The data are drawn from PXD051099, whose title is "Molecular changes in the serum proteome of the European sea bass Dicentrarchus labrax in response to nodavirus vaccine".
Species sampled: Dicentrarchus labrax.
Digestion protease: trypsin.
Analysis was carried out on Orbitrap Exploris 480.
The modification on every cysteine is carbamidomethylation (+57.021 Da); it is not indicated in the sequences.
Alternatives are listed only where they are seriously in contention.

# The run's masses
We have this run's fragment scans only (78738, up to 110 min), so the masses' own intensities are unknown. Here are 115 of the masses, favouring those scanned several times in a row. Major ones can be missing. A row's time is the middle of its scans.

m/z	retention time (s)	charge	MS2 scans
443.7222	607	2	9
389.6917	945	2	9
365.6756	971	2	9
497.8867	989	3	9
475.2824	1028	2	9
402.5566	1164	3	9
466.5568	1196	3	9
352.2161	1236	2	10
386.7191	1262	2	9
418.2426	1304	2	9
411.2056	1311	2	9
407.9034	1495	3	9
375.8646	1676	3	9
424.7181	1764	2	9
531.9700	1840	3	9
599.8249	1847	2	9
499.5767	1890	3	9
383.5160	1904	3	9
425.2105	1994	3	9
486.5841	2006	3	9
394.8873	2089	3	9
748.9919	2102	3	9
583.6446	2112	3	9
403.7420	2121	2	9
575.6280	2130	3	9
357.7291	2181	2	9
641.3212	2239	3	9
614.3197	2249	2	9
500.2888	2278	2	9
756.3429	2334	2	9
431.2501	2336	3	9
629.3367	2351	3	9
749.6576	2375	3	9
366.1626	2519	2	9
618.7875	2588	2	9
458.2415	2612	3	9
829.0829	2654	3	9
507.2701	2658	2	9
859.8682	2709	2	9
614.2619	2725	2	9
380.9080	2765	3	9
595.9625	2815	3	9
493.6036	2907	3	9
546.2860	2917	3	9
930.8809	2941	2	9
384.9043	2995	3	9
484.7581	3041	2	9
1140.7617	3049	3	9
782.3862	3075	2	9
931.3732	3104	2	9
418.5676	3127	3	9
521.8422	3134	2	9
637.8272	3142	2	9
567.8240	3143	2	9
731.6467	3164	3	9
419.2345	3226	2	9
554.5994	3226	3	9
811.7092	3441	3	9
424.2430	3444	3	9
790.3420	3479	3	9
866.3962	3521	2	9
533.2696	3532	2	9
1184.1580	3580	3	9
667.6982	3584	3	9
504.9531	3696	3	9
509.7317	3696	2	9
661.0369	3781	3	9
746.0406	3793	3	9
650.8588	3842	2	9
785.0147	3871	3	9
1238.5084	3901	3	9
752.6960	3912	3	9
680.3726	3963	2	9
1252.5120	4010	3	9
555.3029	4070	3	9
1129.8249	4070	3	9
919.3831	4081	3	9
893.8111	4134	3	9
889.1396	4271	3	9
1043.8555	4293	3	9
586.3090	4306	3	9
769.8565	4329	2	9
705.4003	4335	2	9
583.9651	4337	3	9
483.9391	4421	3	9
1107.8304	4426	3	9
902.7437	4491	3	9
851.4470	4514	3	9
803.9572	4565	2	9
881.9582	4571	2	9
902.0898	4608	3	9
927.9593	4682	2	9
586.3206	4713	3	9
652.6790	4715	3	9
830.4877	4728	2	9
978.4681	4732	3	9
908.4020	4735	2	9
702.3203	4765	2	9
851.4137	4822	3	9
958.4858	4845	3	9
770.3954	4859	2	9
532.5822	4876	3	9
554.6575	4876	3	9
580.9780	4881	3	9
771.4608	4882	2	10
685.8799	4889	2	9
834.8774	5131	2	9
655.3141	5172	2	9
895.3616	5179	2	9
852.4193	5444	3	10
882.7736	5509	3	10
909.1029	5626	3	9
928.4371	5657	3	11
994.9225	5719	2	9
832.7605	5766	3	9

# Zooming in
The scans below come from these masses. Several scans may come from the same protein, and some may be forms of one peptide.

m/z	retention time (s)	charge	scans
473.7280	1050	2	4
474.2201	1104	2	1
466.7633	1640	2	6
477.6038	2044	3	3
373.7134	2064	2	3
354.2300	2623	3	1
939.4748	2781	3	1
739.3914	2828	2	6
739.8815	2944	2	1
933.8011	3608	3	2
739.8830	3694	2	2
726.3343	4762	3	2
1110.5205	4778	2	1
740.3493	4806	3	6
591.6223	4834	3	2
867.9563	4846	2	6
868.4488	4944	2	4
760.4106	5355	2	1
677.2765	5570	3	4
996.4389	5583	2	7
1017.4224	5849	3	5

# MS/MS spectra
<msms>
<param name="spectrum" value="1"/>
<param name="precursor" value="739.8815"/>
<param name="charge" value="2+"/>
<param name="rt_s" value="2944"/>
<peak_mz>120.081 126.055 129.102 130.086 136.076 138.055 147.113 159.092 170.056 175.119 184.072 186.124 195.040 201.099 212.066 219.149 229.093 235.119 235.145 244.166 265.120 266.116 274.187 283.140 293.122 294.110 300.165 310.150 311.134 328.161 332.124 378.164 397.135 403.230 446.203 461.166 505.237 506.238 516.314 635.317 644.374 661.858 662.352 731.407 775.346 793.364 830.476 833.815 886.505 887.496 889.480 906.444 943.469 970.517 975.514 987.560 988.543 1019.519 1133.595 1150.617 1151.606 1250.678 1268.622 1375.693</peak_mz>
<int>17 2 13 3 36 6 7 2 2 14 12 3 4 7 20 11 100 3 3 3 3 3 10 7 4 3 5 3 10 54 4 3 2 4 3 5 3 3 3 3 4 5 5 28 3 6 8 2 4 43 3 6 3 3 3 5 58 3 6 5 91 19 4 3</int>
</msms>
Call: NNVYTGVSQIQ[Deamidated]VR (prob. 99%)
From: Ig-like domain-containing protein (A0A8C4IS96)
Fragment matches:
- b2, 229.093
- y10, 1151.606
- y9, 988.543
- b3, 328.161
- y8, 887.496
- Y immonium, 136.076
- y6, 731.407
- b2-NH3, 212.066
- y11, 1250.678
- y1, 175.119
- b3-NH3, 311.134
- y2, 274.187
- y7, 830.476
- a2, 201.099
- y10-H2O, 1133.595
- a3, 300.165
- y3, 403.230
- y5, 644.374
- y4, 516.314
- b3-H2O, 310.150
- YT internal, 265.120

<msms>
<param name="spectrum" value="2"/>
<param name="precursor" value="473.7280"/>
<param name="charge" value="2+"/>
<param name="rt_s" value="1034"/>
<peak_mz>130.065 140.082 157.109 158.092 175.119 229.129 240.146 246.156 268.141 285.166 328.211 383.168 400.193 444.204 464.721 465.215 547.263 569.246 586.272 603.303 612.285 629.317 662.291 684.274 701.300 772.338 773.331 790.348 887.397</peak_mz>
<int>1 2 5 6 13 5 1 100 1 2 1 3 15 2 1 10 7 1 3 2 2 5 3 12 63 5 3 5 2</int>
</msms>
Call: RQDWDAR (prob. 99%)
From: Ig-like domain-containing protein (A0A8C4IS96)
Fragment matches:
- y2, 246.156
- b5, 701.300
- b3, 400.193
- y1, 175.119
- b5-NH3, 684.274
- parent-NH3^2, 465.215
- y4, 547.263
- y1-NH3, 158.092
- y6, 790.348
- y2-NH3, 229.129
- b6, 772.338
- y1-H2O, 157.109
- b4, 586.272
- b3-NH3, 383.168
- y5, 662.291
- b2, 285.166
- b4-NH3, 569.246
- b2-NH3, 268.141
- parent-H2O^2, 464.721

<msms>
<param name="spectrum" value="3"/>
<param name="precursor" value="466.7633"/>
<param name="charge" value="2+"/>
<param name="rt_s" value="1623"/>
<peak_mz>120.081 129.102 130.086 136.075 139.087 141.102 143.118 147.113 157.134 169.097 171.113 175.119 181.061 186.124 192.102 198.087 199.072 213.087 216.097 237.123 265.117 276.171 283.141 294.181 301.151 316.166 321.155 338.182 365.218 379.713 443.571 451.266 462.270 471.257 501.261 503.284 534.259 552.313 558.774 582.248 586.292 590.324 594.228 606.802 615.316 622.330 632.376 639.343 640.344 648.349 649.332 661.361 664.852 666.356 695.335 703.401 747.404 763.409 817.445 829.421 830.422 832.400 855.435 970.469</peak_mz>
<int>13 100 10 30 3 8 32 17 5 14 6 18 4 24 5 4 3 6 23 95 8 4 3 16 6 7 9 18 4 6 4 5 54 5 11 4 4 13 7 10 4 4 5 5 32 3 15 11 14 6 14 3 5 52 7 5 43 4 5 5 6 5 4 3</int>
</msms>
Call: GKN[Deamidated]GIPAFK (prob. 99%)
From: Ig-like domain-containing protein (A0A8C4IS96)
Fragment matches:
- y1-H2O, 129.102
- y4, 462.270
- y7, 747.404
- b2, 186.124
- y1, 147.113
- y2, 294.181
- y6, 632.376
- b2-NH3, 169.097
- F immonium, 120.081
- b7, 639.343
- y1-NH3, 130.086
- PAF internal, 316.166
- b3, 301.151
- b5, 471.257
- y2-H2O, 276.171
- y3, 365.218
- b3-H2O, 283.141

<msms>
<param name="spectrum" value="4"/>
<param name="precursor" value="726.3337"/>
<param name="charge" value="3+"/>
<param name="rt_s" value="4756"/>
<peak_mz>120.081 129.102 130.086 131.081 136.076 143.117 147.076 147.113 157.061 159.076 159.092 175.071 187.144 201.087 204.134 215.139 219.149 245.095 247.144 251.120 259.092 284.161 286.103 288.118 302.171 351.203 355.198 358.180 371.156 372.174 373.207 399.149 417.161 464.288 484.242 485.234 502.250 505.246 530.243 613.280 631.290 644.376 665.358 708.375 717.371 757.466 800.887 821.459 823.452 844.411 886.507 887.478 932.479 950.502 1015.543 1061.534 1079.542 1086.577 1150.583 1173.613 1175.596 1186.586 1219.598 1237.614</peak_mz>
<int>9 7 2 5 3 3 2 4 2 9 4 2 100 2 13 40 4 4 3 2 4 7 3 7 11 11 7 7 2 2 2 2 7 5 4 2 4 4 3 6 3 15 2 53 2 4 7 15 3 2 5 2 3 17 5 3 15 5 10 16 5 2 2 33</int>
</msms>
Call: SSEWSPSTEFTCLFEGKGK (prob. 90%)
From: Ig-like domain-containing protein (A0A8C4IS96)
Fragment matches:
- y2, 204.134
- F immonium, 120.081
- y1-H2O, 129.102
- y14^2, 800.887
- W immonium, 159.092
- y1, 147.113
- b3-H2O, 286.103
- y1-NH3, 130.086
- a2, 147.076
- b2-H2O, 157.061
- y6, 665.358
- b2, 175.071
- y10, 1186.586

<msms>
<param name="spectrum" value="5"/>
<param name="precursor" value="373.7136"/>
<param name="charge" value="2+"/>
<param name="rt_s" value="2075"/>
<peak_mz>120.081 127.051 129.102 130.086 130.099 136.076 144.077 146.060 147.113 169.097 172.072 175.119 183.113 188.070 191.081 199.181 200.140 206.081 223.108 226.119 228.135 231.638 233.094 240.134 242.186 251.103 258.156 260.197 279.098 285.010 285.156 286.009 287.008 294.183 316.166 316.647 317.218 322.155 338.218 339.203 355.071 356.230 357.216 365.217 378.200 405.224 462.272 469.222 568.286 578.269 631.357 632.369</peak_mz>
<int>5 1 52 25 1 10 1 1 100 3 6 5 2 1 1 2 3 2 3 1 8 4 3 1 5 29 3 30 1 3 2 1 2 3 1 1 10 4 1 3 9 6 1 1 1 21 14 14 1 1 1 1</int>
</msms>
Relative to scan 3, this peptide measures about 186.10 Da lighter. Shared peaks include that scan's y1, y2, y3, y4 and y6. Moved by the same mass: scan 3's b5 to 285.156 (b3 here).
Call: NGIPAFK (prob. 98%)
From: Ig-like domain-containing protein (A0A8C4IS96)
Fragment matches:
- y1, 147.113
- y1-H2O, 129.102
- y1-NH3, 130.086
- y4, 462.272
- b2, 172.072
- F immonium, 120.081
- y4^2, 231.638
- y2, 294.183
- GIPA internal, 339.203
- b3, 285.156
- PAF internal, 316.166
- a2, 144.077
- y3, 365.217
- y6, 632.369

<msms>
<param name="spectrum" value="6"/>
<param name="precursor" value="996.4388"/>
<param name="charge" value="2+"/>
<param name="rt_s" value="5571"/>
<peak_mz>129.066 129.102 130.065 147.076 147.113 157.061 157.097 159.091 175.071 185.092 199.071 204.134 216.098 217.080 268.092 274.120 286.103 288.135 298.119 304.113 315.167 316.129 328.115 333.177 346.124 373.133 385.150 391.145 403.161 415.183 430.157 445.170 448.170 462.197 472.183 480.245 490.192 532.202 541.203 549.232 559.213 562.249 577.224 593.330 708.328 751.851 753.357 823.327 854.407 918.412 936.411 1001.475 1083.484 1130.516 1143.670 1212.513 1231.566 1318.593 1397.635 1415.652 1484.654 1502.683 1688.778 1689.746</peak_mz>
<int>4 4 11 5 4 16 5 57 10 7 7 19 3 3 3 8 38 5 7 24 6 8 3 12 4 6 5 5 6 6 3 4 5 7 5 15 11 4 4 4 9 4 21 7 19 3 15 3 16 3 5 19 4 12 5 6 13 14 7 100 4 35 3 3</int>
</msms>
Against scan 4, the neutral mass is about 185.12 Da lighter. The peaks in common include that scan's b2, y1 and y2. Moved by the same mass, divided by the ion's charge: that scan's y6 to 480.245 (y4 here), y10 to 1001.475 (y8 here), y14^2 to 708.328 (y12^2 here).
Call: SSEWSPSTEFTCLFEGK (prob. 99%)
From: Ig-like domain-containing protein (A0A8C4IS96)
Fragment matches:
- y12, 1415.652
- W immonium, 159.091
- b3-H2O, 286.103
- y13, 1502.683
- b3, 304.113
- b5, 577.224
- y12^2, 708.328
- y2, 204.134
- y8, 1001.475
- b2-H2O, 157.061
- y7, 854.407
- y6, 753.357
- y4, 480.245
- y11, 1318.593
- y10, 1231.566
- y9, 1130.516
- y3, 333.177
- b4, 490.192
- b2, 175.071
- b5-H2O, 559.213
- EW internal, 316.129
- WS internal, 274.120
- a4, 462.197
- y12-H2O, 1397.635
- y5, 593.330
- SE-H2O internal, 199.071
- SP internal, 185.092
- EW-H2O internal, 298.119
- PSTE internal, 415.183
- y3-H2O, 315.167
- SEW internal, 403.161
- SEW-H2O internal, 385.150
- a2, 147.076
- SP-CO internal, 157.097
- EW-CO internal, 288.135
- b4-H2O, 472.183
- a5, 549.232
- y1, 147.113
- PSTEF internal, 562.249
- y1-H2O, 129.102
- y13^2, 751.851
- SE internal, 217.080

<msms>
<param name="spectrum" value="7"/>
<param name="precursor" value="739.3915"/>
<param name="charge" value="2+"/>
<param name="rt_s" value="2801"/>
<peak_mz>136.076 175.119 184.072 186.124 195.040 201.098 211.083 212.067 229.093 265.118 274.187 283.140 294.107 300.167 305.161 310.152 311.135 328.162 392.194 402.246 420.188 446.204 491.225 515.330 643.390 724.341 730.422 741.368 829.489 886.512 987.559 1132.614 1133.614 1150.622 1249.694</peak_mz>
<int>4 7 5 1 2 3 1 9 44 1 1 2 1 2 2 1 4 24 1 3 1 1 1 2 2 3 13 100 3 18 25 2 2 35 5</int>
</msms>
Relative to scan 1, this peptide measures about 0.98 Da lighter. The peaks in common include that scan's b2, b3, y1 and y2. Moved by the same mass: that scan's y3 to 402.246, y4 to 515.330, y5 to 643.390, y6 to 730.422, y7 to 829.489.
Call: NNVYTGVSQIQVR (prob. 99%)
From: Ig-like domain-containing protein (A0A8C4IS96)
Fragment matches:
- b2, 229.093
- y10, 1150.622
- y9, 987.559
- b3, 328.162
- y8, 886.512
- y6, 730.422
- b2-NH3, 212.067
- y1, 175.119
- y11, 1249.694
- b3-NH3, 311.135
- Y immonium, 136.076
- y7, 829.489
- y3, 402.246
- a2, 201.098
- y10-H2O M+1, 1133.614
- a3, 300.167
- y4, 515.330
- y5, 643.390
- y10-H2O, 1132.614
- y2, 274.187
- b4, 491.225
- b3-H2O, 310.152
- b2-H2O, 211.083
- YT internal, 265.118

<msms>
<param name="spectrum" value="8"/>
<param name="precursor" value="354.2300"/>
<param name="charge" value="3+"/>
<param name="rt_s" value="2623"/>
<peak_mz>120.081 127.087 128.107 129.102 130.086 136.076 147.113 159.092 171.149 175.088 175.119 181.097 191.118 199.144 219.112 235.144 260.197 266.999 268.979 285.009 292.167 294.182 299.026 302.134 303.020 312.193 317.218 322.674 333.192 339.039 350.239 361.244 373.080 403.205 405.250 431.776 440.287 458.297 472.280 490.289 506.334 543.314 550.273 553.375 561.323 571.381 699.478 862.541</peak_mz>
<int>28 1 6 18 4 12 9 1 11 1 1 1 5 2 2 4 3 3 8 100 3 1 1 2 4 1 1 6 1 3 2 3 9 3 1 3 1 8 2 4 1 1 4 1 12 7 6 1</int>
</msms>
Call: VVYKLPTLK (prob. 99%)
From: Ig-like domain-containing protein (A0A8C4IS96)
Fragment matches:
- y1-H2O, 129.102
- Y immonium, 136.076
- a2, 171.149
- y1, 147.113
- y4, 458.297
- y5, 571.381
- y6, 699.478
- y1-NH3, 130.086
- y2, 260.197
- y3, 361.244
- y7^2, 431.776
- b2, 199.144
- y6^2, 350.239
- LPT-H2O internal, 294.182
- y7, 862.541
- y4-H2O, 440.287
- y5-H2O, 553.375
- YKL internal, 405.250
- LPT internal, 312.193

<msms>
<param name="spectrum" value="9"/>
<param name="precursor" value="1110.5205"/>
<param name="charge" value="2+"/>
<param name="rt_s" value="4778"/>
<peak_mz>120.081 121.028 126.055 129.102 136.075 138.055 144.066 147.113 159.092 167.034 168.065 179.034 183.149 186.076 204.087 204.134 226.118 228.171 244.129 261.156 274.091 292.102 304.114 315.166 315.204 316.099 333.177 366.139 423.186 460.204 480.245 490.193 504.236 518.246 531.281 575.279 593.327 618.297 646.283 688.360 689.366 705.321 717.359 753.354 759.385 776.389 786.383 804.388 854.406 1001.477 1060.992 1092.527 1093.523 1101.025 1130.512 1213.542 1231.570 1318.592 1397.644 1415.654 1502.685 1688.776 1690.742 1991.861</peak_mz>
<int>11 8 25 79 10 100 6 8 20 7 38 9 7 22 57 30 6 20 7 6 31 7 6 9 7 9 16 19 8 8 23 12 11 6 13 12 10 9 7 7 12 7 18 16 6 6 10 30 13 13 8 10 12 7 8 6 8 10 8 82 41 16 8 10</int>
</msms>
Call: VKSSEWSPSTEFTCLFEGK as its M+1 isotope (prob. 99%)
From: Ig-like domain-containing protein (A0A8C4IS96)
Fragment matches:
- y12, 1415.654
- y1-H2O, 129.102
- y13, 1502.685
- y2, 204.134
- b7, 804.388
- y4, 480.245
- b2, 228.171
- W immonium, 159.092
- b6, 717.359
- y3, 333.177
- y6, 753.354
- y14, 1688.776
- y8, 1001.477
- y7, 854.406
- b5, 531.281
- a6, 689.366
- SSEW internal, 490.193
- F immonium, 120.081
- y17, 1991.861
- b7-H2O, 786.383
- y5, 593.327
- y11, 1318.592
- y3-H2O, 315.166
- y10, 1231.570
- y9, 1130.512
- y1, 147.113
- y12-H2O, 1397.644
- b3, 315.204
- parent-H2O^2, 1101.025
- a7, 776.389
- SSE internal, 304.114
- y10-H2O, 1213.542

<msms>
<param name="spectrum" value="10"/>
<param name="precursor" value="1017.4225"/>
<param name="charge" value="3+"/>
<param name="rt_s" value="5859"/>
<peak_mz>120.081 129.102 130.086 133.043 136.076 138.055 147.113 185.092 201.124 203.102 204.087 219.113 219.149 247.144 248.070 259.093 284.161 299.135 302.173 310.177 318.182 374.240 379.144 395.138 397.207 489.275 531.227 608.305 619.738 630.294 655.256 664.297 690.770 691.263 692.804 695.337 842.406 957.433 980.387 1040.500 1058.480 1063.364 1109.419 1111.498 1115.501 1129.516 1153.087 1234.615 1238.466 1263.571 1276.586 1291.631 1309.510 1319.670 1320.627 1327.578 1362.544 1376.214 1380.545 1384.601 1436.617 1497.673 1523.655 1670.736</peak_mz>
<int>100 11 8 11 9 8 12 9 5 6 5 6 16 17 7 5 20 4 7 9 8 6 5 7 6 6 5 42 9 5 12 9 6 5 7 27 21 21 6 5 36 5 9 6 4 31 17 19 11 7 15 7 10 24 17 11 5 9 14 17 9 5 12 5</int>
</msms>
Call: VFASSDEDEEEAAFSCFATDFSPNSYK (prob. 99%)
From: Ig-like domain-containing protein (A0A8C4IS96)
Fragment matches:
- F immonium, 120.081
- y5, 608.305
- y9, 1058.480
- y10, 1129.516
- y6, 695.337
- y7, 842.406
- y8, 957.433
- b2, 247.144
- a2, 219.149
- y11, 1276.586
- b13, 1380.545
- y1, 147.113
- y13, 1523.655
- C(cam) immonium, 133.043
- y1-H2O, 129.102
- b11, 1238.466
- b12, 1309.510
- SP internal, 185.092
- b10, 1109.419
- Y immonium, 136.076
- y12, 1436.617
- y2, 310.177
- b3, 318.182
- y1-NH3, 130.086
- FSC internal, 395.138
- SC internal, 248.070
- b9, 980.387
- y3, 397.207
- FA internal, 219.113
- y10-H2O, 1111.498
- CFA internal, 379.144
- EE internal, 259.093
- b13-H2O, 1362.544
- SPN internal, 299.135

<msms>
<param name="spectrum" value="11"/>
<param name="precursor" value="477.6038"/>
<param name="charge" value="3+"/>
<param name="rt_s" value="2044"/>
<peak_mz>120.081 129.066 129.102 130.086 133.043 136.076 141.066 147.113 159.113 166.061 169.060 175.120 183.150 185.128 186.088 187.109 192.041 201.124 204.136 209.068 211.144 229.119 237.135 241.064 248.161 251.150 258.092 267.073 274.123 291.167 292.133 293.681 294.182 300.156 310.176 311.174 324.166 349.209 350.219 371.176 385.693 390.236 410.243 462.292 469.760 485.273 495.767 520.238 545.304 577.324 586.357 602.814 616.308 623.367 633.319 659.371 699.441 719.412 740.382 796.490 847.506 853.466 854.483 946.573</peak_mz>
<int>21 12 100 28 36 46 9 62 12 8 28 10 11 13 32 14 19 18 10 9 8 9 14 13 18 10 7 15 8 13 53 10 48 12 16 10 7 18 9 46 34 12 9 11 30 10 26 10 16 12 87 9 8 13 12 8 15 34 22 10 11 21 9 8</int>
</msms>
Call: GQADIVKPNVVYK (prob. 99%)
From: Ig-like domain-containing protein (A0A8C4IS96)
Fragment matches:
- y1-H2O, 129.102
- y1, 147.113
- Y immonium, 136.076
- y6, 719.412
- b2, 186.088
- y1-NH3, 130.086
- b2-NH3, 169.060
- y2, 310.176
- y11^2, 623.367
- ADI internal, 300.156
- y7, 847.506
- PNV internal, 311.174
- PNVV internal, 410.243
- y8, 946.573

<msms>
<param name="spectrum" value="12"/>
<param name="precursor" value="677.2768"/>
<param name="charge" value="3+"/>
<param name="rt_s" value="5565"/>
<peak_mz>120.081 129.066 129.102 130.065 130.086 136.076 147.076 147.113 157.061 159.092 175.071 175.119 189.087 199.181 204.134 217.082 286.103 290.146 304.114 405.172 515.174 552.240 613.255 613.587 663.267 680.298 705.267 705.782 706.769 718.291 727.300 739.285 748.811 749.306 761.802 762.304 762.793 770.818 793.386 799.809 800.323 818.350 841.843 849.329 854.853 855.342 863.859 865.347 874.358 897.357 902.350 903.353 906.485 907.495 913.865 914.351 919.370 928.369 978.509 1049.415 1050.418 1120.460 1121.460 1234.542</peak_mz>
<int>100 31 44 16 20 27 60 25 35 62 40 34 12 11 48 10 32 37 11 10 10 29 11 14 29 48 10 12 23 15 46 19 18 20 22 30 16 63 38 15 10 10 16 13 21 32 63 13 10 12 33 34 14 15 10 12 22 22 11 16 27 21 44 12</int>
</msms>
Call: SSEWSPSTEFTCLFEGK with a calcium ion in place of two protons (+37.947 Da) (unlocalised) (prob. 40%)
From: Ig-like domain-containing protein (A0A8C4IS96), if the peptide is right
Fragment matches:
- F immonium, 120.081
- y14^2, 863.859
- y13^2, 770.818
- W immonium, 159.092
- a2, 147.076
- y2, 204.134
- y12^2, 727.300
- y1-H2O, 129.102
- b2, 175.071
- b2-H2O, 157.061
- b3-H2O, 286.103
- y14-NH3^2, 855.342
- y13-NH3^2, 762.304
- y1, 147.113
- y15-H2O^2, 919.370
- y14-H2O^2, 854.853
- y1-NH3, 130.086
- y12-H2O^2, 718.291
- ST internal, 189.087
- b3, 304.114
- SE internal, 217.082

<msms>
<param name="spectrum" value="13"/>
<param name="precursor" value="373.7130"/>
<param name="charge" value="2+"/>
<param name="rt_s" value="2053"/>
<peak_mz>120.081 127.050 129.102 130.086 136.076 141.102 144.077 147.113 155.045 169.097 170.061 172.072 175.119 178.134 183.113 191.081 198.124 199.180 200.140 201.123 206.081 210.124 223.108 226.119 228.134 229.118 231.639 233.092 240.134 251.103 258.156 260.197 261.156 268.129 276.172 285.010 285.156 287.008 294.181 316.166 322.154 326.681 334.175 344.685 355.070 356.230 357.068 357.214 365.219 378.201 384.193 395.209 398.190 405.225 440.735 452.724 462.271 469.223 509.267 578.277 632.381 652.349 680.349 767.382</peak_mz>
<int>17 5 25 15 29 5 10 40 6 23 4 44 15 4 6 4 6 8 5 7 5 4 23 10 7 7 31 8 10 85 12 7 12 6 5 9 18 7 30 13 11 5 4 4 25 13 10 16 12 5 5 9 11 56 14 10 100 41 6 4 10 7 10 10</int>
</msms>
The same precursor as scan 5 and at about the same time. Shared peaks include that scan's b2, b3, y1, y2, y3, y4, y4^2 and y6.
Call: NGIPAFK (prob. 99%)
From: Ig-like domain-containing protein (A0A8C4IS96)
Fragment matches:
- y4, 462.271
- b2, 172.072
- y1, 147.113
- y4^2, 231.639
- y2, 294.181
- y1-H2O, 129.102
- b3, 285.156
- F immonium, 120.081
- y1-NH3, 130.086
- PAF internal, 316.166
- y3, 365.219
- a2, 144.077
- y6, 632.381
- b2-NH3, 155.045
- b3-NH3, 268.129
- y2-H2O, 276.172

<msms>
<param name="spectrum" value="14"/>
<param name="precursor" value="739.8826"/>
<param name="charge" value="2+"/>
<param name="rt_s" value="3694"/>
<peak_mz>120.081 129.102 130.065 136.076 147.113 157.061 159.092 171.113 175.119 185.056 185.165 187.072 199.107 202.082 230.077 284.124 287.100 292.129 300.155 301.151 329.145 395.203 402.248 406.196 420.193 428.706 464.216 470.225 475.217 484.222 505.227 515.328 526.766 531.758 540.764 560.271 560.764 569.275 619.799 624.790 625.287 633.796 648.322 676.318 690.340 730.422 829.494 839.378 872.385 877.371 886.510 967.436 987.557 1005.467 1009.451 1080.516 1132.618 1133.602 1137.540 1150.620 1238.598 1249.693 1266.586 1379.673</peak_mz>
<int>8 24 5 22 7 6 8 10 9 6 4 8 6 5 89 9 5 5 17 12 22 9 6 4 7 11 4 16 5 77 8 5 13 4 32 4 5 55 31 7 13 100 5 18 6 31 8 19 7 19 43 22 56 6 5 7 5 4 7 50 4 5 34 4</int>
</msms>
Relative to scan 7, this peptide measures about 0.98 Da heavier. Recurring here: scan 7's y3, y4, y6, y7, y8, y9, y10 and y11. Shifted by that mass: scan 7's b2 to 230.077, b3 to 329.145.
Call: NN[Deamidated]VYTGVSQIQVR (prob. 60%); alternatively N[Deamidated]NVYTGVSQIQVR (prob. 40%)
Too few site-determining ions to place the modification firmly.
From: Ig-like domain-containing protein (A0A8C4IS96)
Fragment matches, assuming the first:
- b2, 230.077
- y9, 987.557
- y10, 1150.620
- y8, 886.510
- y6, 730.422
- Y immonium, 136.076
- b3, 329.145
- a3, 301.151
- y1, 175.119
- y7, 829.494
- y3, 402.248
- a2, 202.082
- y11, 1249.693
- y4, 515.328
- y10-H2O, 1132.618
- y10-NH3, 1133.602

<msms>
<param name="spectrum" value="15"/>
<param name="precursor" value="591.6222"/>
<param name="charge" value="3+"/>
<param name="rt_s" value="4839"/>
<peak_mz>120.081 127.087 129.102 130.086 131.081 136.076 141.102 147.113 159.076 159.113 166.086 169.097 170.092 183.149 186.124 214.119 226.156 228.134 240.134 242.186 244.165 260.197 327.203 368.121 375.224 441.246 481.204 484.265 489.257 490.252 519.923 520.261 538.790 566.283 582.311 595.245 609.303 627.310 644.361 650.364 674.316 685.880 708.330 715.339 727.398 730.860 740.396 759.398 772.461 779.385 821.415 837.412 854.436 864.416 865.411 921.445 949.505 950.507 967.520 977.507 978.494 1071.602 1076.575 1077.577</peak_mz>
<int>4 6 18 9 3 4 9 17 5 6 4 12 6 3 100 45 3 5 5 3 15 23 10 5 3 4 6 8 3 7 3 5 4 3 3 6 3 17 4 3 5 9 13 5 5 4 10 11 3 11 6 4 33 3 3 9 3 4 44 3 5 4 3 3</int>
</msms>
Call: GGTPLTDFIQYPAVQK plus a calcium ion in place of two protons (+37.947 Da), site not determined (prob. 40%)
From: Ig-like domain-containing protein (A0A8C4IS96), if the peptide is right
Fragment matches:
- y1-H2O, 129.102
- y1, 147.113
- y13^2, 779.385
- y1-NH3, 130.086
- y11^2, 674.316
- y13^3 M+1, 520.261
- F immonium, 120.081
- y12^2, 730.860
- Y immonium, 136.076
- y9-NH3^2, 538.790
- y13^3, 519.923
- y9-NH3 M+1, 1077.577
- y9-NH3, 1076.575

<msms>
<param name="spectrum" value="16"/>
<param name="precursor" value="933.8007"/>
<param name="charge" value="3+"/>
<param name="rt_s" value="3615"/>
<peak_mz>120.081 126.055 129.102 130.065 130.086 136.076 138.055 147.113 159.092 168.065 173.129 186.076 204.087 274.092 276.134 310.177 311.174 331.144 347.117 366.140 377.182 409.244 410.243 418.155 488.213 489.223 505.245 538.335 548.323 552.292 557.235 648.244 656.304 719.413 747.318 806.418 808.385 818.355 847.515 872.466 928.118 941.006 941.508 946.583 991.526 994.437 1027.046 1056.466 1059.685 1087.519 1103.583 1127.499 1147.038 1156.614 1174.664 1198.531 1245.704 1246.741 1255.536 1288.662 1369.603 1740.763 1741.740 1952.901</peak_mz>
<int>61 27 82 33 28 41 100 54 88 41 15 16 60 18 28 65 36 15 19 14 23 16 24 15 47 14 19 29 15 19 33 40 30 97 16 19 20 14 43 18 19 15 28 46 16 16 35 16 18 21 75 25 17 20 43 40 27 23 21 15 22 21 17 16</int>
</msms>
Relative to scan 11, the neutral mass is about 1368.59 Da heavier. Shared peaks include scan 11's y1, y2, y6, y7 and y8.
Call: [Gln->pyro-Glu]-QTFQCVATHAAGNGQADIVKPNVVYK (prob. 99%)
From: Ig-like domain-containing protein (A0A8C4IS96)
Fragment matches:
- y6, 719.413
- y1-H2O, 129.102
- y2, 310.177
- F immonium, 120.081
- y1, 147.113
- b4, 488.213
- y8, 946.583
- y10, 1174.664
- y7, 847.515
- Y immonium, 136.076
- b11, 1198.531
- b5, 648.244
- PNV internal, 311.174
- y20^2, 1027.046
- FQ internal, 276.134
- y18^2 M+1, 941.508
- y1-NH3, 130.086
- y11, 1245.704
- b10, 1127.499
- PNVV internal, 410.243
- TFQ internal, 377.182
- b13, 1369.603
- b17, 1740.763
- b12, 1255.536
- y22^2, 1156.614
- parent-NH3^3, 928.118
- y17^2, 872.466
- y3, 409.244
- b6, 747.318
- y19^2, 991.526
- b9, 1056.466
- b19, 1952.901
- y18^2, 941.006
- CVA internal, 331.144
- b7, 818.355

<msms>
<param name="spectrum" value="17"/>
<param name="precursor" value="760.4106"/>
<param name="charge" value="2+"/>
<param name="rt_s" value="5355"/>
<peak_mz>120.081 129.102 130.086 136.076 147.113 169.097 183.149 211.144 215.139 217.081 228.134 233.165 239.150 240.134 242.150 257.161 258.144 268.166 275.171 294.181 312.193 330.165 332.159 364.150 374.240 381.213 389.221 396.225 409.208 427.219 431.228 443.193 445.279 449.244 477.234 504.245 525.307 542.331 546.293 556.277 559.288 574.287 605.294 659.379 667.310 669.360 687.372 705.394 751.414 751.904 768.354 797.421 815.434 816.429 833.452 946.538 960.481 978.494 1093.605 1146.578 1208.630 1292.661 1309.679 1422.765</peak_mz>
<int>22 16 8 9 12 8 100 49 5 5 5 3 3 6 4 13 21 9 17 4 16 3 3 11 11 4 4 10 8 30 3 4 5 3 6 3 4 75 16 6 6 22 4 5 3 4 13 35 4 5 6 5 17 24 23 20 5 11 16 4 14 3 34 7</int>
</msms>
Call: PLTDFIQYPAVQK (prob. 99%)
From: Ig-like domain-containing protein (A0A8C4IS96)
Fragment matches:
- a2, 183.149
- y5, 542.331
- b2, 211.144
- y6, 705.394
- y11, 1309.679
- b4, 427.219
- y7-NH3, 816.429
- y7, 833.452
- F immonium, 120.081
- b5, 574.287
- y2-NH3, 258.144
- y8, 946.538
- y2, 275.171
- b7, 815.434
- y9, 1093.605
- b3, 312.193
- a5, 546.293
- y1-H2O, 129.102
- y10, 1208.630
- y2-H2O, 257.161
- b6, 687.372
- y1, 147.113
- TDF internal, 364.150
- y3, 374.240
- b8, 978.494
- PAVQ internal, 396.225
- Y immonium, 136.076
- PAV internal, 268.166
- b4-H2O, 409.208
- PA internal, 169.097
- y1-NH3, 130.086
- y12, 1422.765
- LTDF internal, 477.234
- b5-H2O, 556.277
- a6, 659.379
- LT internal, 215.139
- b8-H2O, 960.481
- y4, 445.279
- TD internal, 217.081
- VQ internal, 228.134
- parent-NH3^2, 751.904
- b7-H2O, 797.421
- parent-H2O^2, 751.414
- b3-H2O, 294.181
- y5-NH3, 525.307
- FIQ internal, 389.221
- b6-H2O, 669.360
- b10, 1146.578
- IQ internal, 242.150
- YPAV internal, 431.228
- DFIQ internal, 504.245
- YPA internal, 332.159
- LTD internal, 330.165
- y11-NH3, 1292.661

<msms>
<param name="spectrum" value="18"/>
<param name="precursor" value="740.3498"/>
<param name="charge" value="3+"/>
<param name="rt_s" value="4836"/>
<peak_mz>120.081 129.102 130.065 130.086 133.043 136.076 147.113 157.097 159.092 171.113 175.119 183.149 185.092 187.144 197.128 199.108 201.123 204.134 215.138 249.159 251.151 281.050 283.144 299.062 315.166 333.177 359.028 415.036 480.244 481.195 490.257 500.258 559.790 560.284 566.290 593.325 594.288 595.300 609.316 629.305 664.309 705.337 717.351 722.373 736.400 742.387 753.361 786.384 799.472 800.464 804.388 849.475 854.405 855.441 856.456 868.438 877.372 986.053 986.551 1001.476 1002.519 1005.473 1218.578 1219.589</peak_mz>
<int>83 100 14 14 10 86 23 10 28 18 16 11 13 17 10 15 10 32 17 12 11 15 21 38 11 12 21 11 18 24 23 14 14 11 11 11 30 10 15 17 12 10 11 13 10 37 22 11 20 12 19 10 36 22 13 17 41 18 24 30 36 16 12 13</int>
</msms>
Against scan 6, this peptide measures about 227.16 Da heavier. Recurring here: scan 6's y1, y2, y3, y4, y5, y6, y7 and y8. Moved by the same mass: that scan's b4 to 717.351 (b6 here), b5 to 804.388 (b7 here).
Call: VKSSEWSPSTEFTCLFEGK (prob. 99%)
From: Ig-like domain-containing protein (A0A8C4IS96)
Fragment matches:
- y1-H2O, 129.102
- F immonium, 120.081
- y7, 854.405
- y2, 204.134
- y8, 1001.476
- W immonium, 159.092
- y1, 147.113
- y6, 753.361
- b7, 804.388
- y4, 480.244
- y1-NH3, 130.086
- y3, 333.177
- y5, 593.325
- b7-H2O, 786.384
- y3-H2O, 315.166
- b6, 717.351
- C(cam) immonium, 133.043

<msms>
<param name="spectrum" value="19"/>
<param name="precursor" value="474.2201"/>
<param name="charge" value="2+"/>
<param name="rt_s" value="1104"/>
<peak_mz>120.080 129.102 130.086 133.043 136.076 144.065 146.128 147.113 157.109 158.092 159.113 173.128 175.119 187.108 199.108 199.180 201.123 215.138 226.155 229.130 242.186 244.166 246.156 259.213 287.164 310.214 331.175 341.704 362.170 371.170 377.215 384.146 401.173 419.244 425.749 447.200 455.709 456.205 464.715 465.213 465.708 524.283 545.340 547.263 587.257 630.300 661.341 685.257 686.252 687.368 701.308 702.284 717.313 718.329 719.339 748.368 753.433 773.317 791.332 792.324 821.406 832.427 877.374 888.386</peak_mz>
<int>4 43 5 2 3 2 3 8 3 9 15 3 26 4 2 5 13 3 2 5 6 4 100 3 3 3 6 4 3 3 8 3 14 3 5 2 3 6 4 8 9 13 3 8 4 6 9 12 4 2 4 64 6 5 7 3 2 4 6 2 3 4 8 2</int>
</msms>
Compared with scan 2, the neutral mass is about 0.98 Da heavier. The peaks in common include that scan's y1, y2 and y4. Moved by the same mass: that scan's b4 to 587.257, b5 to 702.284, b6 to 773.317, y6 to 791.332.
Call: RQ[Deamidated]DWDAR (prob. 98%)
From: Ig-like domain-containing protein (A0A8C4IS96)
Fragment matches:
- y2, 246.156
- b5, 702.284
- y1, 175.119
- b5-NH3, 685.257
- y1-NH3, 158.092
- parent-NH3^2, 465.708
- parent-H2O^2, 465.213
- y4, 547.263
- y6, 791.332
- y2-NH3, 229.130
- b6, 773.317
- b4, 587.257
- y1-H2O, 157.109

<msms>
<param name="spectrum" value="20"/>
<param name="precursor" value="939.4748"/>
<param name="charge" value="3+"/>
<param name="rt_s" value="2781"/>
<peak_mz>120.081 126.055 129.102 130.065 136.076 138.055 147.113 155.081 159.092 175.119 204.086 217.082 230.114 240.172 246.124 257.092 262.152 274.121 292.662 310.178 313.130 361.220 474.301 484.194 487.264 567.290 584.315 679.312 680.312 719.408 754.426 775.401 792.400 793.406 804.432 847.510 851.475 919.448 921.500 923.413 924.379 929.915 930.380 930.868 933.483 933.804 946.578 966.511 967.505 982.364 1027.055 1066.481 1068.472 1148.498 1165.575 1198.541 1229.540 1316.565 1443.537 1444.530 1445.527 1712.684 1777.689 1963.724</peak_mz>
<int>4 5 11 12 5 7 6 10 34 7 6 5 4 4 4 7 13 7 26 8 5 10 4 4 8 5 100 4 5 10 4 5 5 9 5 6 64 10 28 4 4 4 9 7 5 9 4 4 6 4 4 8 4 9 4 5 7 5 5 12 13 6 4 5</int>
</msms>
Against scan 16, this peptide measures about 17.02 Da heavier. The peaks in common include that scan's y1, y2, y6, y7, y8 and y20^2.
Call: QTFQCVATHAAGNGQADIVKPNVVYK (prob. 90%)
From: Ig-like domain-containing protein (A0A8C4IS96)
Fragment matches:
- y1-H2O, 129.102
- y6, 719.408
- parent-NH3^3, 933.804
- y2, 310.178
- y7, 847.510
- y1, 147.113
- parent-H2O^3, 933.483
- Y immonium, 136.076
- b11-NH3, 1198.541
- F immonium, 120.081
- y8, 946.578
- y20^2, 1027.055
- b2, 230.114
Another precursor seems to contribute: WSGSTPICSHDTGDNCADPGIPPGASR, charge 3, m/z 938.07; its peaks: y1 175.119, y2 262.152, b2 274.121, y5 487.264, y6 584.315, y8 754.426, y9 851.475, y10 966.511

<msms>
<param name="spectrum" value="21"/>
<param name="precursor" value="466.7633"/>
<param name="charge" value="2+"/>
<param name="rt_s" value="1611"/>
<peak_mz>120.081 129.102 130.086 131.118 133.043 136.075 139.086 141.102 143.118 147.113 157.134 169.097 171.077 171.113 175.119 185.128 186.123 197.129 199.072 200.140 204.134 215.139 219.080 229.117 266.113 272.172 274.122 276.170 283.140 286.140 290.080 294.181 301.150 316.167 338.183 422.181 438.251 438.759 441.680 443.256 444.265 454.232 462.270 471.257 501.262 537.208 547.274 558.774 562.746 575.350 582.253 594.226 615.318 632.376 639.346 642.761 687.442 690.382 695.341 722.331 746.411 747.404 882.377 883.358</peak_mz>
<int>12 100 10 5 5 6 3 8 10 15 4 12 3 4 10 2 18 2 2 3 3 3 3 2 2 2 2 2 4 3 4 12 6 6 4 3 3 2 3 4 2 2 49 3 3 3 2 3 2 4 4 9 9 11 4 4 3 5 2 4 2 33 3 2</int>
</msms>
Same precursor as scan 3 and at about the same time. The peaks in common include scan 3's b3, b5, b7, y1, y2, y4, y6 and y7.
Call: GKN[Deamidated]GIPAFK (prob. 99%)
From: Ig-like domain-containing protein (A0A8C4IS96)
Fragment matches:
- y1-H2O, 129.102
- y4, 462.270
- y7, 747.404
- b2, 186.123
- y1, 147.113
- F immonium, 120.081
- y2, 294.181
- b2-NH3, 169.097
- y6, 632.376
- y1-NH3, 130.086
- GI-CO internal, 143.118
- b3, 301.150
- PAF internal, 316.167
- b7, 639.346
- y5, 575.350
- b3-H2O, 283.140
- GI internal, 171.113
- N[Deamidated]GI internal, 286.140
- b4-NH3^2, 171.077
- y8^2, 438.251
- b5, 471.257
- y2-H2O, 276.170
- b5-NH3, 454.232

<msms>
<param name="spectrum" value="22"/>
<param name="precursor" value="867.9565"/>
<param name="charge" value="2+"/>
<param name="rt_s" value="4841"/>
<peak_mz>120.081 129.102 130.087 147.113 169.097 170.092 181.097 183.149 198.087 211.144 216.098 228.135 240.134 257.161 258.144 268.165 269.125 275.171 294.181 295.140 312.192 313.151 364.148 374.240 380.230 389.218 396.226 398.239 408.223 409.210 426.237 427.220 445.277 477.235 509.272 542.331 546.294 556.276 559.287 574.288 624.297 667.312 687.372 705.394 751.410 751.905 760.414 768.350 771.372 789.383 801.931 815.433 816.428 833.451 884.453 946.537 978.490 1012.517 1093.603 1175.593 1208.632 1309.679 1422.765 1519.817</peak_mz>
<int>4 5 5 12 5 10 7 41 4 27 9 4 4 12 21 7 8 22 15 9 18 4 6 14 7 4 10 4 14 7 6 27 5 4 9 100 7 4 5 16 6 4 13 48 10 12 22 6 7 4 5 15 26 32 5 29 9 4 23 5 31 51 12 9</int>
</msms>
Compared with scan 17, the neutral mass is about 215.09 Da heavier. The peaks in common include that scan's y5, y6, y7, y8, y9, y10, y11 and y12. Moved by the same mass: scan 17's b2 to 426.237 (b5 here), b5 to 789.383 (b8 here).
Call: GGTPLTDFIQYPAVQK (prob. 99%)
From: Ig-like domain-containing protein (A0A8C4IS96)
Fragment matches:
- y5, 542.331
- y11, 1309.679
- y6, 705.394
- PL-CO internal, 183.149
- y7, 833.451
- y10, 1208.632
- y8, 946.537
- PLTD internal, 427.220
- PL internal, 211.144
- y7-NH3, 816.428
- y9, 1093.603
- y2, 275.171
- y13^2, 760.414
- y2-NH3, 258.144
- TPL internal, 312.192
- PLTDF internal, 574.288
- TPL-H2O internal, 294.181
- y3, 374.240
- b5-H2O, 408.223
- PLTDFI internal, 687.372
- y12, 1422.765
- y1, 147.113
- y13-NH3^2, 751.905
- y2-H2O, 257.161
- y13-H2O^2, 751.410
- PAVQ internal, 396.226
- b4-H2O, 295.140
- b3, 216.098
- b6-H2O, 509.272
- y13, 1519.817
- b8-H2O, 771.372
- PAV internal, 268.165
- b5, 426.237
- TDF internal, 364.148
- b7-H2O, 624.297
- y14-H2O^2, 801.931
- y4, 445.277
- PA internal, 169.097
- y1-H2O, 129.102
- b9-H2O, 884.453
- y1-NH3, 130.087
- a5, 398.239
- b3-H2O, 198.087
- LTDF internal, 477.235
- b8, 789.383
- b4, 313.151
- b10-H2O, 1012.517
- FIQ internal, 389.218
- VQ internal, 228.135
- F immonium, 120.081

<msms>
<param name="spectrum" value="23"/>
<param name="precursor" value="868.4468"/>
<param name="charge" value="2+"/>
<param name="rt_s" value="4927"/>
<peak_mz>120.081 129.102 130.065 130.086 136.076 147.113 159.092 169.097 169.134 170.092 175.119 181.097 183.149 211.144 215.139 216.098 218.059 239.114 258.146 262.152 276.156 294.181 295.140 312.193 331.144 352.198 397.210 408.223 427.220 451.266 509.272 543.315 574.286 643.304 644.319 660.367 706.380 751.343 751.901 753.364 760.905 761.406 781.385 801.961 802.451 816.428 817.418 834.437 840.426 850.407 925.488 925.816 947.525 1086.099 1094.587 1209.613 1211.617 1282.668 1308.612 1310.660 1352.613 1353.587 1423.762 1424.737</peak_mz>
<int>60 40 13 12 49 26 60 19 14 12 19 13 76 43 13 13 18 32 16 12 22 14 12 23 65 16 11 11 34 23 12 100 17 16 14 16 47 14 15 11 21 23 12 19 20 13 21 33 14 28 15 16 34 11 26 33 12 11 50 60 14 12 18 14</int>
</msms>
Relative to scan 22, the neutral mass is about 0.98 Da heavier. Recurring here: scan 22's b3 and y1. Shifted by that mass: scan 22's y2 to 276.156, y5 to 543.315, y6 to 706.380, y7 to 834.437, y8 to 947.525.
Call: GGTPLTDFIQYPAVQ[Deamidated]K (prob. 99%)
From: Ig-like domain-containing protein (A0A8C4IS96)
Fragment matches:
- y5, 543.315
- F immonium, 120.081
- y11, 1310.660
- Y immonium, 136.076
- y6, 706.380
- y1-H2O, 129.102
- PLTD internal, 427.220
- y8, 947.525
- y7, 834.437
- y10, 1209.613
- y9, 1094.587
- y1, 147.113
- y13^2 M+1, 761.406
- TPL internal, 312.193
- y2, 276.156
- y13^2, 760.905
- y7-NH3, 817.418
- y12, 1423.762
- PLTDF internal, 574.286
- y2-H2O, 258.146
- y13-H2O^2, 751.901
- TPL-H2O internal, 294.181
- b3, 216.098
- y1-NH3, 130.086
- b6-H2O, 509.272
- b4-H2O, 295.140
- b5-H2O, 408.223
- PAVQ[Deamidated] internal, 397.210

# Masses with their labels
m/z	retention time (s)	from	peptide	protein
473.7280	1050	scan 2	RQDWDAR	Ig-like domain-containing protein (A0A8C4IS96)
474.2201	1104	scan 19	RQ[Deamidated]DWDAR	Ig-like domain-containing protein (A0A8C4IS96)
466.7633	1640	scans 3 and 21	GKN[Deamidated]GIPAFK	Ig-like domain-containing protein (A0A8C4IS96)
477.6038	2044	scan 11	GQADIVKPNVVYK	Ig-like domain-containing protein (A0A8C4IS96)
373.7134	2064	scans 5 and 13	NGIPAFK	Ig-like domain-containing protein (A0A8C4IS96)
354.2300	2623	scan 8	VVYKLPTLK	Ig-like domain-containing protein (A0A8C4IS96)
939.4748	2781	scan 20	QTFQCVATHAAGNGQADIVKPNVVYK	Ig-like domain-containing protein (A0A8C4IS96)
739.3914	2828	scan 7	NNVYTGVSQIQVR	Ig-like domain-containing protein (A0A8C4IS96)
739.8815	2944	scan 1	NNVYTGVSQIQ[Deamidated]VR	Ig-like domain-containing protein (A0A8C4IS96)
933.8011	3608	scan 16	[Gln->pyro-Glu]-QTFQCVATHAAGNGQADIVKPNVVYK	Ig-like domain-containing protein (A0A8C4IS96)
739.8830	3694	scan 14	NN[Deamidated]VYTGVSQIQVR (site uncertain)	Ig-like domain-containing protein (A0A8C4IS96)
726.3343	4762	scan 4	SSEWSPSTEFTCLFEGKGK	Ig-like domain-containing protein (A0A8C4IS96)
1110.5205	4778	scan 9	VKSSEWSPSTEFTCLFEGK as its M+1 isotope	Ig-like domain-containing protein (A0A8C4IS96)
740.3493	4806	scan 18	VKSSEWSPSTEFTCLFEGK	Ig-like domain-containing protein (A0A8C4IS96)
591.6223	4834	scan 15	GGTPLTDFIQYPAVQK, carrying a calcium ion in place of two protons (+37.947 Da) at an undetermined site (only a guess)	Ig-like domain-containing protein (A0A8C4IS96), if the peptide is right
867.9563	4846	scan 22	GGTPLTDFIQYPAVQK	Ig-like domain-containing protein (A0A8C4IS96)
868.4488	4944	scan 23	GGTPLTDFIQYPAVQ[Deamidated]K	Ig-like domain-containing protein (A0A8C4IS96)
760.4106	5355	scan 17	PLTDFIQYPAVQK	Ig-like domain-containing protein (A0A8C4IS96)
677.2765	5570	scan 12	SSEWSPSTEFTCLFEGK plus a calcium ion in place of two protons (+37.947 Da), site not determined (only a guess)	Ig-like domain-containing protein (A0A8C4IS96), if the peptide is right
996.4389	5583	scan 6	SSEWSPSTEFTCLFEGK	Ig-like domain-containing protein (A0A8C4IS96)
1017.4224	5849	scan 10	VFASSDEDEEEAAFSCFATDFSPNSYK	Ig-like domain-containing protein (A0A8C4IS96)

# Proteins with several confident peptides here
- Scans 1, 2, 3, 4, 5, 6, 7, 8, 9, 10, 11, 13, 14, 16, 17, 18, 19, 20, 21, 22 and 23: 13 peptides of Ig-like domain-containing protein (A0A8C4IS96). These scans cover residues 172-265 and 306-333 of its 497 residues. Scans 12 and 15 may belong here too.